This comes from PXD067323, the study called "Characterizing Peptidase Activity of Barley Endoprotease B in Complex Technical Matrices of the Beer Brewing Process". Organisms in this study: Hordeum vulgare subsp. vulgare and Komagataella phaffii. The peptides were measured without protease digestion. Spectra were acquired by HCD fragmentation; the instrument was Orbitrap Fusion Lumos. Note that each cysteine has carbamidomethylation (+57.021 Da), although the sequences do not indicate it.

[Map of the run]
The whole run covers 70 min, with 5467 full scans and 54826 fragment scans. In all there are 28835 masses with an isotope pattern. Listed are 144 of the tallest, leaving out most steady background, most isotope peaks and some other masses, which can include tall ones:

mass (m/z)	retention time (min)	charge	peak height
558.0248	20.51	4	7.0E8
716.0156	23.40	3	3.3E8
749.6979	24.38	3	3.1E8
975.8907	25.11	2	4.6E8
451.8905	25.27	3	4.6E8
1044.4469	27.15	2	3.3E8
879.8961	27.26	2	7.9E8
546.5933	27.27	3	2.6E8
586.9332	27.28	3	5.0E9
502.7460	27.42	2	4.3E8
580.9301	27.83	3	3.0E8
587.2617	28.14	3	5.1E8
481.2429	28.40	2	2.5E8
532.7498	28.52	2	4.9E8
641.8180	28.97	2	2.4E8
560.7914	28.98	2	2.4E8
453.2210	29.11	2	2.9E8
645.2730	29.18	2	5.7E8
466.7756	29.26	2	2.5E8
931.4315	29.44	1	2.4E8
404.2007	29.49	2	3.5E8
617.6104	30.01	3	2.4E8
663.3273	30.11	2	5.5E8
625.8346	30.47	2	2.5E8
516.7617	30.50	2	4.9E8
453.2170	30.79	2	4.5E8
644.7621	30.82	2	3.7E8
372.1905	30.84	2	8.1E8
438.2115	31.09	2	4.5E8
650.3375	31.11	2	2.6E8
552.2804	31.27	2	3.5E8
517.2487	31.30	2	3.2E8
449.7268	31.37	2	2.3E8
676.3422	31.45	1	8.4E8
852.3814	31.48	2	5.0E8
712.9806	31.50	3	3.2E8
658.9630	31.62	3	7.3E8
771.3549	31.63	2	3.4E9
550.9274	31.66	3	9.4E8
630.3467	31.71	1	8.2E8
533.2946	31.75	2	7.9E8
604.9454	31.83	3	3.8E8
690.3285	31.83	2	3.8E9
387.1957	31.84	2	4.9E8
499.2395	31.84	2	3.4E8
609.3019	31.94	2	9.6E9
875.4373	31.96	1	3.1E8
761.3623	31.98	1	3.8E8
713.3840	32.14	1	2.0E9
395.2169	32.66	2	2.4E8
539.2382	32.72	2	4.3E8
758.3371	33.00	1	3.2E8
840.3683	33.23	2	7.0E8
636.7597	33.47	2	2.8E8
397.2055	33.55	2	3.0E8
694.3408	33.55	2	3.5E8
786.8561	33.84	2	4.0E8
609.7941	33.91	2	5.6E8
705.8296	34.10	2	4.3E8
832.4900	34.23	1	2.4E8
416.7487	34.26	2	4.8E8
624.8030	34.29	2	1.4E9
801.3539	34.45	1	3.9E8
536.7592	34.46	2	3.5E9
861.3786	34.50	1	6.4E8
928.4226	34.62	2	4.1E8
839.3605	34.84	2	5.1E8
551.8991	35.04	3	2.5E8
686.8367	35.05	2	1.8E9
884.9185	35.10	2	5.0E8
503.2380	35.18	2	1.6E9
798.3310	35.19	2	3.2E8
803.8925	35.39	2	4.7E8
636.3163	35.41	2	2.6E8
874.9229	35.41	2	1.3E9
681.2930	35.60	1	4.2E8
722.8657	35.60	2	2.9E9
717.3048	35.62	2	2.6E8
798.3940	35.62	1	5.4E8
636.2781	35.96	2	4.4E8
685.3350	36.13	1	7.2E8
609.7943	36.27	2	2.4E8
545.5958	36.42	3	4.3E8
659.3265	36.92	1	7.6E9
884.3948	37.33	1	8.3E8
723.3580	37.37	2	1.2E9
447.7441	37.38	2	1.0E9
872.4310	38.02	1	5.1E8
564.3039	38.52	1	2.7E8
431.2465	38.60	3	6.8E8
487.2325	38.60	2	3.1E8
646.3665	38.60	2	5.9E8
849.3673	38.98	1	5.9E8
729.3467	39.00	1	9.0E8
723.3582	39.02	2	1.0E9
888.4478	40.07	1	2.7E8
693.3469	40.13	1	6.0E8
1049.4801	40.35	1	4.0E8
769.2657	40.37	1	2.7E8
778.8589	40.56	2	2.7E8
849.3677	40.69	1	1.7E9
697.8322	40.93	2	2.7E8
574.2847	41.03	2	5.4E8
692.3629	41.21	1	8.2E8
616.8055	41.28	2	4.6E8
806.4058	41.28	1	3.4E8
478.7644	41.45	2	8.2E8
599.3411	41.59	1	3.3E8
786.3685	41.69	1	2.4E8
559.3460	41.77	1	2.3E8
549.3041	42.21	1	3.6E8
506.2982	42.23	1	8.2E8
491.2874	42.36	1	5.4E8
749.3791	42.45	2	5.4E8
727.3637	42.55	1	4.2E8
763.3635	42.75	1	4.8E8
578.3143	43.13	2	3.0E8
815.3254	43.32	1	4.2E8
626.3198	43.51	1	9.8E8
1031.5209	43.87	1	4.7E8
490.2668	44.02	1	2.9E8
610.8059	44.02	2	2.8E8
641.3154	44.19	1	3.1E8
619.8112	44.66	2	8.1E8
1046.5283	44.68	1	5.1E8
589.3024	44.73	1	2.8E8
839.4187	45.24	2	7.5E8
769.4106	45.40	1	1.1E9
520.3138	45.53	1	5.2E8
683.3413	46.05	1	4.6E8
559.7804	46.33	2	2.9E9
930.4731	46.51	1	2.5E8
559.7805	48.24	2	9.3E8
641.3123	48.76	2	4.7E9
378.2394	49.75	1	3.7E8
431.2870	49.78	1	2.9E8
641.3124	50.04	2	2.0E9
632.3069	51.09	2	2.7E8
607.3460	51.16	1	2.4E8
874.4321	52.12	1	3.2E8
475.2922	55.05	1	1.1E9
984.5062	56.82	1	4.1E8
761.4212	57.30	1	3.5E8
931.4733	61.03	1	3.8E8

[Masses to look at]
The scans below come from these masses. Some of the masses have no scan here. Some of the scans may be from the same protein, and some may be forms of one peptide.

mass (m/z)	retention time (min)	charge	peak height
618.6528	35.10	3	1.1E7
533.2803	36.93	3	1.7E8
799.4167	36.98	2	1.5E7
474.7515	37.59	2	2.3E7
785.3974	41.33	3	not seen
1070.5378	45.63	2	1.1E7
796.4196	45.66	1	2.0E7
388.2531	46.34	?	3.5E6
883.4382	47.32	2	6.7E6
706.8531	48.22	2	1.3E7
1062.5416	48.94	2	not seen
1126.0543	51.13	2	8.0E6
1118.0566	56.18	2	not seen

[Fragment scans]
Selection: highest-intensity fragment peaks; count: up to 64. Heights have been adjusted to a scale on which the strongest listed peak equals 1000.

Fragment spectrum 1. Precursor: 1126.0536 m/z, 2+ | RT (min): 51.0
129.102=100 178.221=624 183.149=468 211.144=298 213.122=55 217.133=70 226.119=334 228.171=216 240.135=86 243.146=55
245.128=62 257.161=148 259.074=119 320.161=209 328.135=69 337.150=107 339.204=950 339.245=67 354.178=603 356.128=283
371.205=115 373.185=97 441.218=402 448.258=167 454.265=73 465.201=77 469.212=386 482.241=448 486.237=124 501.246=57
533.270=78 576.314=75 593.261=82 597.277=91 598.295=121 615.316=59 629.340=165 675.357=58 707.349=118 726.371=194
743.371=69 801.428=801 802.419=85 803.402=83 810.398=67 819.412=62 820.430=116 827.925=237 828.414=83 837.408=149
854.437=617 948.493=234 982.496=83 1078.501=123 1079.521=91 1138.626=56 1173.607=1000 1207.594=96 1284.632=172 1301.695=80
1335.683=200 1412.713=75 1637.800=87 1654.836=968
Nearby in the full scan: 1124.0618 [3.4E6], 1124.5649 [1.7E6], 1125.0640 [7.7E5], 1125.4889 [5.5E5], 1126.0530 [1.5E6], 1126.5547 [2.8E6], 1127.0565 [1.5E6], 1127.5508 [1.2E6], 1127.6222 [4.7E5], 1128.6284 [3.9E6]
Leading candidate: (pyro)-QM(ox)PLQPQQQPQFPQQKPFG
Confidence: 99%
Runners-up: none
Source protein: Bifunctional inhibitor/plant lipid transfer protein/seed storage helical domain-containing protein (A0A8I6W3I6, Hordeum vulgare)
Assigned peaks: y10 1173.607; y14 1654.836; int(PLQ) 339.204; y7 801.428; int(QPQ) 354.178; a4 441.218; b4 469.212; b3 356.128; y14++ 827.925; y8 948.493; y3 320.161; y11-NH3 1284.632; y4 448.258; int(M(ox)PLQ) 486.237; b9 1078.501; b2 259.074; int(PQQQPQ) 707.349; int(PQF) 373.185; b5 597.277; y14-NH3 1637.800; b5-CH4SO 533.270; y5 576.314; a3 328.135; y14-NH3++ 819.412; int(QPQF) 501.246

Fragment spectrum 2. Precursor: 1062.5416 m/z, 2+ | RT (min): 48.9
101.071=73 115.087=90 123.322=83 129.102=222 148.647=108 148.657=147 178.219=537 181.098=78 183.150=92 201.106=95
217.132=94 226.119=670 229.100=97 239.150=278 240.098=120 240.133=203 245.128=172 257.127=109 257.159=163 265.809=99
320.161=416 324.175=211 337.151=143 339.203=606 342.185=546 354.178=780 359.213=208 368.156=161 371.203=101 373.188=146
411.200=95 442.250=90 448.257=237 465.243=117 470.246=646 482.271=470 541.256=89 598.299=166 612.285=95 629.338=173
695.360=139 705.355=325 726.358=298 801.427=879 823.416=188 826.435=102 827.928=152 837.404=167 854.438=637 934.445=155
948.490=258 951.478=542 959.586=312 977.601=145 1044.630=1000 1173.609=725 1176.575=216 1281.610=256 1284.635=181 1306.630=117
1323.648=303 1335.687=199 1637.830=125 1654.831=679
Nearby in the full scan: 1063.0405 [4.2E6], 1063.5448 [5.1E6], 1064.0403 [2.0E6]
Relative to scan 1, the neutral mass is about 127.02 Da lighter. The peaks in common include that scan's y3, y4, y7, y8, y10, y14 and y14++. Shifted by that mass: scan 1's b3 to 229.100 (b2 here), b4 to 342.185 (b3 here), b5 to 470.246 (b4 here), b9 to 951.478 (b8 here).
Leading candidate: MPLQPQQQPQFPQQKPFG
Confidence: 99%
Runners-up: none
Source protein: Bifunctional inhibitor/plant lipid transfer protein/seed storage helical domain-containing protein (A0A8I6W3I6, Hordeum vulgare)
Assigned peaks: y7 801.427; int(QPQ) 354.178; y10 1173.609; y14 1654.831; int(QP) 226.119; b4 470.246; int(PLQ) 339.203; b3 342.185; b8 951.478; int(PQQK) 482.271; y3 320.161; b11 1323.648; int(PQFPQQ) 726.358; y8 948.490; y4 448.257; b10 1176.575; b3-H2O 324.175; b7 823.416; y11-NH3 1284.635; int(FP) 245.128; int(PQFPQ) 598.299; int(QK) 257.159; b8-NH3 934.445; y14++ 827.928; int(PQF) 373.188; b6 695.360; y14-NH3 1637.830; b11-NH3 1306.630; int(QQ) 257.127; b2 229.100; a2 201.106; int(FP-CO) 217.132; a4 442.250; immonium Q 101.071

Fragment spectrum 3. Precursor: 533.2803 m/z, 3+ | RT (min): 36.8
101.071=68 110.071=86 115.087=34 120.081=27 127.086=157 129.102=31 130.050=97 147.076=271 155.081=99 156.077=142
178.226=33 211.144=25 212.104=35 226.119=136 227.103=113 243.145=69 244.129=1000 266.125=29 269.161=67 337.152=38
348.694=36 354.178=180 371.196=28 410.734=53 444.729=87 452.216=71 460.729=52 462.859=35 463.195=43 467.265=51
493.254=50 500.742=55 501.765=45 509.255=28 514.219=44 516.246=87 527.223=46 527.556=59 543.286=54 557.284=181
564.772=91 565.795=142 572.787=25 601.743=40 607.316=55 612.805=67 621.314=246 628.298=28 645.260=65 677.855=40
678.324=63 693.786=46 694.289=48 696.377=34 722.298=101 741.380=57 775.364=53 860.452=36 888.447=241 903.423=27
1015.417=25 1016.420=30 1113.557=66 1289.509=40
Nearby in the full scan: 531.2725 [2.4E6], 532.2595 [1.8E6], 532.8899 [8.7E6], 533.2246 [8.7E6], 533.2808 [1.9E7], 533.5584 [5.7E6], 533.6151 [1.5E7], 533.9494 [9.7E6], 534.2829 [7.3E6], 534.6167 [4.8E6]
Leading candidate: LPHQHQFPQQLPQ
Confidence: 99%
Runners-up: none
Source protein: Bifunctional inhibitor/plant lipid transfer protein/seed storage helical domain-containing protein (A0A8I6W3I6, Hordeum vulgare)
Assigned peaks: y2 244.129; y1 147.076; b10++ 621.314; b7 888.447; b9++ 557.284; int(PQQ) 354.178; y2-H2O 226.119; y2-NH3 227.103; y1-NH3 130.050; b7++ 444.729; immonium H 110.071; immonium Q 101.071; b10-NH3++ 612.805; b9 1113.557; b6 741.380; int(PHQHQF) 775.364; y4-H2O 467.265; b8++ 493.254; b11++ 677.855; a7 860.452; int(HQ) 266.125; int(PHQHQ) 628.298; b6++ 371.196; immonium F 120.081; b2 211.144

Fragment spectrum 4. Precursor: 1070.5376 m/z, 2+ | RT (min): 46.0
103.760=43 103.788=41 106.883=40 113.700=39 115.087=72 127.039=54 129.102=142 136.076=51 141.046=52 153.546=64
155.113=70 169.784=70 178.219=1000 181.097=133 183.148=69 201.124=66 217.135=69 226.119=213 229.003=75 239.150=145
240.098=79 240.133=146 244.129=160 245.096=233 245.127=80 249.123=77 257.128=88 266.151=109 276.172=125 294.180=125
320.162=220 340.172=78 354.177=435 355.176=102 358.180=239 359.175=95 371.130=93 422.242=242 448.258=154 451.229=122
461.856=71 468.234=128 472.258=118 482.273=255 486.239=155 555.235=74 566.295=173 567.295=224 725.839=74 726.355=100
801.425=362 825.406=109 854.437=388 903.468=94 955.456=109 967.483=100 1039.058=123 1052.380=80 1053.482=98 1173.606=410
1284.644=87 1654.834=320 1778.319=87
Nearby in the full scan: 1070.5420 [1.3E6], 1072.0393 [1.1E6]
Against scan 2, the neutral mass is about 15.99 Da heavier. Shared peaks include that scan's y3, y4, y7, y10 and y14. Shifted by that mass: scan 2's b2 to 245.096, b3 to 358.180, b4 to 486.239.
Leading candidate: M(ox)PLQPQQQPQFPQQKPFG
Confidence: 90%
Runners-up: none
Source protein: Bifunctional inhibitor/plant lipid transfer protein/seed storage helical domain-containing protein (A0A8I6W3I6, Hordeum vulgare)
Assigned peaks: int(QPQ) 354.177; y10 1173.606; y7 801.425; y14 1654.834; int(PQQK) 482.273; b4-CH4SO 422.242; b3 358.180; b2 245.096; y3 320.162; b4 486.239; y4 448.258; b2-CH4SO 181.097; b4-H2O 468.234; b3-CH4SO 294.180; int(PQFPQQ) 726.355; b8-CH4SO 903.468; y11-NH3 1284.644; b3-H2O 340.172

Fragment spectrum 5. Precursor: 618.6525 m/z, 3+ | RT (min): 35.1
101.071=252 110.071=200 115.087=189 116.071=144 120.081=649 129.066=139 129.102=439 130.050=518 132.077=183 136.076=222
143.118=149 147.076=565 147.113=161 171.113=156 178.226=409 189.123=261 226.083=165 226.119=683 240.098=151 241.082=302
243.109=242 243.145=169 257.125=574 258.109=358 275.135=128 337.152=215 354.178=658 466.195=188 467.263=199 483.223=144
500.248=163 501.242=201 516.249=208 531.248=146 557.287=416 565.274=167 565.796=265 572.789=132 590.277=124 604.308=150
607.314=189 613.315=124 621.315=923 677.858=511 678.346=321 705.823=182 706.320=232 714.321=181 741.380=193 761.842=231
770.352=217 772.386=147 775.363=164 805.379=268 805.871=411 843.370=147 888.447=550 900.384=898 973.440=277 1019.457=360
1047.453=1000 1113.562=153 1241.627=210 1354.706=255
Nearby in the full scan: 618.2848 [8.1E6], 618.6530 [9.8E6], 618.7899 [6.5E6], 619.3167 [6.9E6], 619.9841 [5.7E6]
Relative to scan 3, this peptide measures about 256.12 Da heavier. Recurring here: that scan's b6, b7, b9, b9++, b10++, b11++ and y1. Moved by the same mass: that scan's y2 to 500.248 (y4 here).
Leading candidate: LPHQHQFPQQLPQQQ
Confidence: 99%
Runners-up: none
Source protein: Bifunctional inhibitor/plant lipid transfer protein/seed storage helical domain-containing protein (A0A8I6W3I6, Hordeum vulgare)
Assigned peaks: b10++ 621.315; int(PQQ) 354.178; immonium F 120.081; y2-H2O 257.125; y1 147.076; b7 888.447; y1-NH3 130.050; b11++ 677.858; b9++ 557.287; y2-NH3 258.109; b11 1354.706; immonium Q 101.071; b10 1241.627; immonium H 110.071; int(PQQL) 467.263; b6 741.380; int(PHQHQF) 775.363; y4 500.248; b9 1113.562; int(HQHQ) 531.248; y4-NH3 483.223; y1-H2O 129.066; y2 275.135; b5 613.315

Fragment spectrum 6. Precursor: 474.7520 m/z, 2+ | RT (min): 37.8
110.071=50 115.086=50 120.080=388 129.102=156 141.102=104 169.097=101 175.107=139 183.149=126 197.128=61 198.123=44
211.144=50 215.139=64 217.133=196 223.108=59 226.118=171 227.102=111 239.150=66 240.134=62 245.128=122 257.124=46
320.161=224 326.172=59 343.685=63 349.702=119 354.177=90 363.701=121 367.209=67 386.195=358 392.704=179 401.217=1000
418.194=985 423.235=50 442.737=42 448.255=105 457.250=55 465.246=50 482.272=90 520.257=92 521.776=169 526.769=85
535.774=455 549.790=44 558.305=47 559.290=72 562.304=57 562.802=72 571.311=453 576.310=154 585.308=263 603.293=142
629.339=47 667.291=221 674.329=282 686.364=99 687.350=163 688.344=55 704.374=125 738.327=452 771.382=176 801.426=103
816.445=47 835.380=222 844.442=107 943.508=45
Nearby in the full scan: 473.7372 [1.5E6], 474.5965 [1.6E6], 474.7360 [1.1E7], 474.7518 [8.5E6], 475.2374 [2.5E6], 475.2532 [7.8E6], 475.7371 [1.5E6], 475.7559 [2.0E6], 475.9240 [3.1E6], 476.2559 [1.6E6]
Compared with scan 2, this peptide measures about 1175.58 Da lighter. Shared peaks include scan 2's y3, y4 and y7.
Leading candidate: FPQQKPFG
Confidence: 98%
Runners-up: none
Source protein: Bifunctional inhibitor/plant lipid transfer protein/seed storage helical domain-containing protein (A0A8I6W3I6, Hordeum vulgare)
Assigned peaks: y7++ 401.217; immonium F 120.080; y3 320.161; a2 217.133; y7-NH3++ 392.704; y6-NH3 687.350; y5 576.310; y6 704.374; b2 245.128; b6++ 363.701; y4 448.255; y7 801.426; int(PQQ) 354.177; int(PQQK) 482.272; y5-NH3 559.290; y2 223.108; b5 629.339

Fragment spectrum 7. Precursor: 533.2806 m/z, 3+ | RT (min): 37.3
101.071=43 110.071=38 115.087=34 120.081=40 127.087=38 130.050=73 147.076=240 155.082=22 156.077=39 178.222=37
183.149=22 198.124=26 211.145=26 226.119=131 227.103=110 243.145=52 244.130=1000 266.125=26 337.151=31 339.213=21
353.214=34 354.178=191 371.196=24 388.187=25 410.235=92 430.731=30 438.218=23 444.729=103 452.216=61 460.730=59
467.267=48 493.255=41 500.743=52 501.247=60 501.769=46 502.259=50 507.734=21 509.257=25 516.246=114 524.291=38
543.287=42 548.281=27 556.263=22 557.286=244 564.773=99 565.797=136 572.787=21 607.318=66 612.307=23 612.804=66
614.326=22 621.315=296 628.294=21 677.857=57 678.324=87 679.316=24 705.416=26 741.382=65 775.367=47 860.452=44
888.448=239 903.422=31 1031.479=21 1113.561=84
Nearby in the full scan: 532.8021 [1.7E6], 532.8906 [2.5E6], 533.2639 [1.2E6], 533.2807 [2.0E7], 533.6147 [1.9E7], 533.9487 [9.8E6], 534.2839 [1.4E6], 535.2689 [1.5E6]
The same precursor as scan 3. The peaks in common include scan 3's b7++, b8++, b9, b9++, b10++, b11++, y1 and y2.
Leading candidate: LPHQHQFPQQLPQ
Confidence: 99%
Runners-up: none
Source protein: Bifunctional inhibitor/plant lipid transfer protein/seed storage helical domain-containing protein (A0A8I6W3I6, Hordeum vulgare)
Assigned peaks: y2 244.130; b10++ 621.315; b9++ 557.286; y1 147.076; b7 888.448; int(PQQ) 354.178; y2-H2O 226.119; y2-NH3 227.103; b7++ 444.729; b9 1113.561; y1-NH3 130.050; b10-NH3++ 612.804; b6 741.382; int(QFPQ) 501.247; b11++ 677.857; int(PHQHQF) 775.367; a7 860.452; immonium Q 101.071; b8++ 493.255; immonium F 120.081; immonium H 110.071; b9-H2O++ 548.281; b2 211.145; int(HQ) 266.125; b6++ 371.196; b10-H2O++ 612.307; a2 183.149; int(PHQHQ) 628.294

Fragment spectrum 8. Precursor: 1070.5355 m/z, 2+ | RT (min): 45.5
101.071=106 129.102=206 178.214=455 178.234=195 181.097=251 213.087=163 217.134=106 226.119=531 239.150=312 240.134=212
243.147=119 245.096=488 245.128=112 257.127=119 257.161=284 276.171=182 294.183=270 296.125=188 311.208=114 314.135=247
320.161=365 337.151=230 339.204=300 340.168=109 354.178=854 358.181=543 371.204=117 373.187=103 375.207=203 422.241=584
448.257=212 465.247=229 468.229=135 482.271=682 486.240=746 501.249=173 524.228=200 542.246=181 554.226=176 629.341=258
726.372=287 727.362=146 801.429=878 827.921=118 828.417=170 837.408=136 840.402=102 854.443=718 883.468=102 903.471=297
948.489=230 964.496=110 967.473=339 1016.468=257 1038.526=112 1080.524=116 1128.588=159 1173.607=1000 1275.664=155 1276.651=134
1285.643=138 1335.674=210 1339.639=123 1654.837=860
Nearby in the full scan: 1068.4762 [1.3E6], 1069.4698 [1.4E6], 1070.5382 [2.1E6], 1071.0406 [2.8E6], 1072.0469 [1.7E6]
Same precursor as scan 4. The peaks in common include scan 4's b2, b3, b4, y3, y4, y7, y10 and y14.
Leading candidate: M(ox)PLQPQQQPQFPQQKPFG
Confidence: 90%
Runners-up: none
Source protein: Bifunctional inhibitor/plant lipid transfer protein/seed storage helical domain-containing protein (A0A8I6W3I6, Hordeum vulgare)
Assigned peaks: y10 1173.607; y7 801.429; y14 1654.837; int(QPQ) 354.178; b4 486.240; int(PQQK) 482.271; b4-CH4SO 422.241; b3 358.181; b2 245.096; y3 320.161; b8 967.473; int(PLQ) 339.204; b8-CH4SO 903.471; b3-CH4SO 294.183; b2-CH4SO 181.097; y8 948.489; y4 448.257; int(QPQF) 501.249; y14++ 13C 828.417; b10-CH4SO 1128.588; b4-H2O 468.229; b11 1339.639; y14++ 827.921; b3-H2O 340.168; immonium Q 101.071; int(PQF) 373.187

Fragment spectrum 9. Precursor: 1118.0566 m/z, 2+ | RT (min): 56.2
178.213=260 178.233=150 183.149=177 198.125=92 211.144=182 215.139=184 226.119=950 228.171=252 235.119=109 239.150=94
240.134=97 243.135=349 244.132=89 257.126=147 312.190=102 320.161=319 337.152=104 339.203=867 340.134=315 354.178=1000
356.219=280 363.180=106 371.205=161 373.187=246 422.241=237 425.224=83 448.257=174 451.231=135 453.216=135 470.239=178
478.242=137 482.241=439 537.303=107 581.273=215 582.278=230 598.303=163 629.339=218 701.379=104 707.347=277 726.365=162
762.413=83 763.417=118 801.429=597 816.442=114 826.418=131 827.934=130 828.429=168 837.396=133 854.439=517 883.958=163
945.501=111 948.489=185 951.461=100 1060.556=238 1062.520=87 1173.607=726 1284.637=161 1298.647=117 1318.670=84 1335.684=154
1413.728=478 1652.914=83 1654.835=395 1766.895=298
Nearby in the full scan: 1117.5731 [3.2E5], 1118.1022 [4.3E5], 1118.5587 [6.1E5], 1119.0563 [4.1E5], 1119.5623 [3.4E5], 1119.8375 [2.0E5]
Against scan 1, this peptide measures about 15.99 Da lighter. The peaks in common include that scan's y3, y4, y7, y8, y10, y14 and y14++. Moved by the same mass: scan 1's b3 to 340.134, b4 to 453.216, b5 to 581.273, b9 to 1062.520.
Leading candidate: (pyro)-QMPLQPQQQPQFPQQKPFG
Confidence: 90%
Runners-up: none
Source protein: Bifunctional inhibitor/plant lipid transfer protein/seed storage helical domain-containing protein (A0A8I6W3I6, Hordeum vulgare)
Assigned peaks: int(QPQ) 354.178; int(PLQ) 339.203; y10 1173.607; y7 801.429; y14 1654.835; y3 320.161; b3 340.134; int(PQQQPQ) 707.347; int(PQF) 373.187; b5 581.273; y8 948.489; int(PQFP) 470.239; y4 448.257; y14++ 13C 828.429; int(PQFPQ) 598.303; y11-NH3 1284.637; b4 453.216; y14++ 827.934; b9 1062.520; a4 425.224

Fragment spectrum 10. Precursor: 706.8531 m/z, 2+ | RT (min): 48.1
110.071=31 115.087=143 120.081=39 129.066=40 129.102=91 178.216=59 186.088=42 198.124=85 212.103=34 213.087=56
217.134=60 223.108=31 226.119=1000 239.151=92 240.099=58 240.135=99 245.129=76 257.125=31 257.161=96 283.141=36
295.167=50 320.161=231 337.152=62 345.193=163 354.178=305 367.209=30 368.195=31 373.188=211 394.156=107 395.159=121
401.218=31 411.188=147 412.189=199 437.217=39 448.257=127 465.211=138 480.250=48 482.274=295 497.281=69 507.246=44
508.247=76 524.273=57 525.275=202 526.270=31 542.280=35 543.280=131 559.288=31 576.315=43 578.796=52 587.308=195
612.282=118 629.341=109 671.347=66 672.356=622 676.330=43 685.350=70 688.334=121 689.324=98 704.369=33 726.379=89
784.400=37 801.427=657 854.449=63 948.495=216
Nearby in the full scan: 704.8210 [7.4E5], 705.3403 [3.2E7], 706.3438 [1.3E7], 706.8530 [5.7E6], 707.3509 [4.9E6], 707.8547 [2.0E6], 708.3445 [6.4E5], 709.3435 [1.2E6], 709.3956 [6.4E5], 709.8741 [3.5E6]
Relative to scan 9, the neutral mass is about 822.41 Da lighter. The peaks in common include scan 9's y3, y4, y7 and y8.
Leading candidate: (pyro)-QQPQFPQQKPFG
Confidence: 99%
Runners-up: none
Source protein: Bifunctional inhibitor/plant lipid transfer protein/seed storage helical domain-containing protein (A0A8I6W3I6, Hordeum vulgare)
Assigned peaks: y7 801.427; int(QPQ) 354.178; int(PQQK) 482.274; y3 320.161; y8 948.495; int(PQF) 373.188; y10++ 587.308; b4 465.211; y4 448.257; b5 612.282; b3 337.152; b2 240.099; y10-NH3++ 578.796; y5 576.315; immonium F 120.081; a4 437.217; y7-NH3 784.400; a2 212.103; y6 704.369; y7++ 401.218; y5-NH3 559.288; y2 223.108

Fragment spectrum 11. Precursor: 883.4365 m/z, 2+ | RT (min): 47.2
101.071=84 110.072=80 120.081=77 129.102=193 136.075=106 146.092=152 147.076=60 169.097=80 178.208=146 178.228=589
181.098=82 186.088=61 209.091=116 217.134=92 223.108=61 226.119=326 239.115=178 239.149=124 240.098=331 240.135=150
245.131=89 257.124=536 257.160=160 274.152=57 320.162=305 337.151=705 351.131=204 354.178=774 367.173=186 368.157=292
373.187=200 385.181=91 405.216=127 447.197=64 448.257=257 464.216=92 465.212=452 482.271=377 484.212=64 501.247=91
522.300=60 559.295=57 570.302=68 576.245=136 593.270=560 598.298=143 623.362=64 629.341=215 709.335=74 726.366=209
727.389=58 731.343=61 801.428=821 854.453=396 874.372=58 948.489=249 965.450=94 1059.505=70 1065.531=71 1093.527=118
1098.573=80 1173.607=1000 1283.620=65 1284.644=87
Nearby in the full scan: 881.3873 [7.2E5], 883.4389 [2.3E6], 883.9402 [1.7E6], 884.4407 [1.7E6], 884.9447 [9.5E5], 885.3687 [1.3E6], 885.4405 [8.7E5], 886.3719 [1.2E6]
Relative to scan 10, this peptide measures about 353.17 Da heavier. Shared peaks include that scan's y2, y3, y4, y7 and y8. Shifted by that mass: scan 10's b2 to 593.270 (b5 here), b5 to 965.450 (b8 here).
Leading candidate: (pyro)-QPQQQPQFPQQKPFG
Confidence: 99%
Runners-up: none
Source protein: Bifunctional inhibitor/plant lipid transfer protein/seed storage helical domain-containing protein (A0A8I6W3I6, Hordeum vulgare)
Assigned peaks: y10 1173.607; y7 801.428; int(PQQ) 354.178; b3 337.151; b5 593.270; b4 465.212; int(PQQK) 482.271; y3 320.162; y4 448.257; y8 948.489; int(PQF) 373.187; int(PQFPQ) 598.298; b5-NH3 576.245; b2 209.091; b8 965.450; int(QQQ) 385.181; int(QPQF) 501.247; y11-NH3 1284.644; immonium Q 101.071; a2 181.098; immonium F 120.081; b4-H2O 447.197; y2 223.108; y5-NH3 559.295

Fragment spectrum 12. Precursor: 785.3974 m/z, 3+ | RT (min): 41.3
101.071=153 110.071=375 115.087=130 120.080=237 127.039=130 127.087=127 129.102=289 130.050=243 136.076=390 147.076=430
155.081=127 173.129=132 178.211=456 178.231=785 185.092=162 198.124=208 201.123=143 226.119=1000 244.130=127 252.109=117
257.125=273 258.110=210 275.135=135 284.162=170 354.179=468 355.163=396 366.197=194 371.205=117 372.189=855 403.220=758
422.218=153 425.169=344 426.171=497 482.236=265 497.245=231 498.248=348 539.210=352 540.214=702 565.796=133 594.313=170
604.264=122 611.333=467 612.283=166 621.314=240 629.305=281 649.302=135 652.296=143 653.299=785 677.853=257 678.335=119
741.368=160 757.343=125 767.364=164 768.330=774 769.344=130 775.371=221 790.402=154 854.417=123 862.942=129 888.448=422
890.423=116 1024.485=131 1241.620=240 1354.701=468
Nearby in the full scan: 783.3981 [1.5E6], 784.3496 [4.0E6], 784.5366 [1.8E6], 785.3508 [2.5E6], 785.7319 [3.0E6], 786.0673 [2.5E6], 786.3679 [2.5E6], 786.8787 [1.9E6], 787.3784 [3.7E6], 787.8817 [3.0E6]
Relative to scan 5, this peptide measures about 500.23 Da heavier. The peaks in common include scan 5's b6, b7, b10, b10++, b11, b11++, y1 and y2.
Leading candidate: LPHQHQFPQQLPQQQFPQQ
Confidence: 90%
Runners-up: none
Source protein: Bifunctional inhibitor/plant lipid transfer protein/seed storage helical domain-containing protein (A0A8I6W3I6, Hordeum vulgare)
Assigned peaks: y3 372.189; b11 1354.701; y3-H2O 354.179; y1 147.076; b7 888.448; y3-NH3 355.163; immonium H 110.071; int(PQQQF) 629.305; y2-H2O 257.125; int(PQQQ) 482.236; b11++ 677.853; y1-NH3 130.050; b10++ 621.314; b10 1241.620; immonium F 120.080; y6 775.371; y2-NH3 258.110; b6 741.368; b13++ 790.402; immonium Q 101.071; y2 275.135

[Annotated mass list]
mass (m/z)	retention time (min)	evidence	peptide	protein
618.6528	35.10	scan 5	LPHQHQFPQQLPQQQ	Bifunctional inhibitor/plant lipid transfer protein/seed storage helical domain-containing protein (A0A8I6W3I6)
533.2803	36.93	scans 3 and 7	LPHQHQFPQQLPQ	Bifunctional inhibitor/plant lipid transfer protein/seed storage helical domain-containing protein (A0A8I6W3I6)
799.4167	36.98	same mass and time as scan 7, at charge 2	LPHQHQFPQQLPQ	Bifunctional inhibitor/plant lipid transfer protein/seed storage helical domain-containing protein (A0A8I6W3I6)
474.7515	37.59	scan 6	FPQQKPFG	Bifunctional inhibitor/plant lipid transfer protein/seed storage helical domain-containing protein (A0A8I6W3I6)
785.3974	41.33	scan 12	LPHQHQFPQQLPQQQFPQQ	Bifunctional inhibitor/plant lipid transfer protein/seed storage helical domain-containing protein (A0A8I6W3I6)
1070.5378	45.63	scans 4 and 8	M(ox)PLQPQQQPQFPQQKPFG	Bifunctional inhibitor/plant lipid transfer protein/seed storage helical domain-containing protein (A0A8I6W3I6)
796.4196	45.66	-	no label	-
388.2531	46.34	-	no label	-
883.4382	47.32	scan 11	(pyro)-QPQQQPQFPQQKPFG	Bifunctional inhibitor/plant lipid transfer protein/seed storage helical domain-containing protein (A0A8I6W3I6)
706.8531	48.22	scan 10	(pyro)-QQPQFPQQKPFG	Bifunctional inhibitor/plant lipid transfer protein/seed storage helical domain-containing protein (A0A8I6W3I6)
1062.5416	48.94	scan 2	MPLQPQQQPQFPQQKPFG	Bifunctional inhibitor/plant lipid transfer protein/seed storage helical domain-containing protein (A0A8I6W3I6)
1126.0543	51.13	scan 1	(pyro)-QM(ox)PLQPQQQPQFPQQKPFG	Bifunctional inhibitor/plant lipid transfer protein/seed storage helical domain-containing protein (A0A8I6W3I6)
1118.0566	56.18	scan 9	(pyro)-QMPLQPQQQPQFPQQKPFG	Bifunctional inhibitor/plant lipid transfer protein/seed storage helical domain-containing protein (A0A8I6W3I6)

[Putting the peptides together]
- Scans 1, 2, 3, 4, 5, 6, 7, 8, 9, 10, 11 and 12: 8 peptides of Bifunctional inhibitor/plant lipid transfer protein/seed storage helical domain-containing protein (A0A8I6W3I6, Hordeum vulgare). These scans cover residues 76-112 of its 274 residues.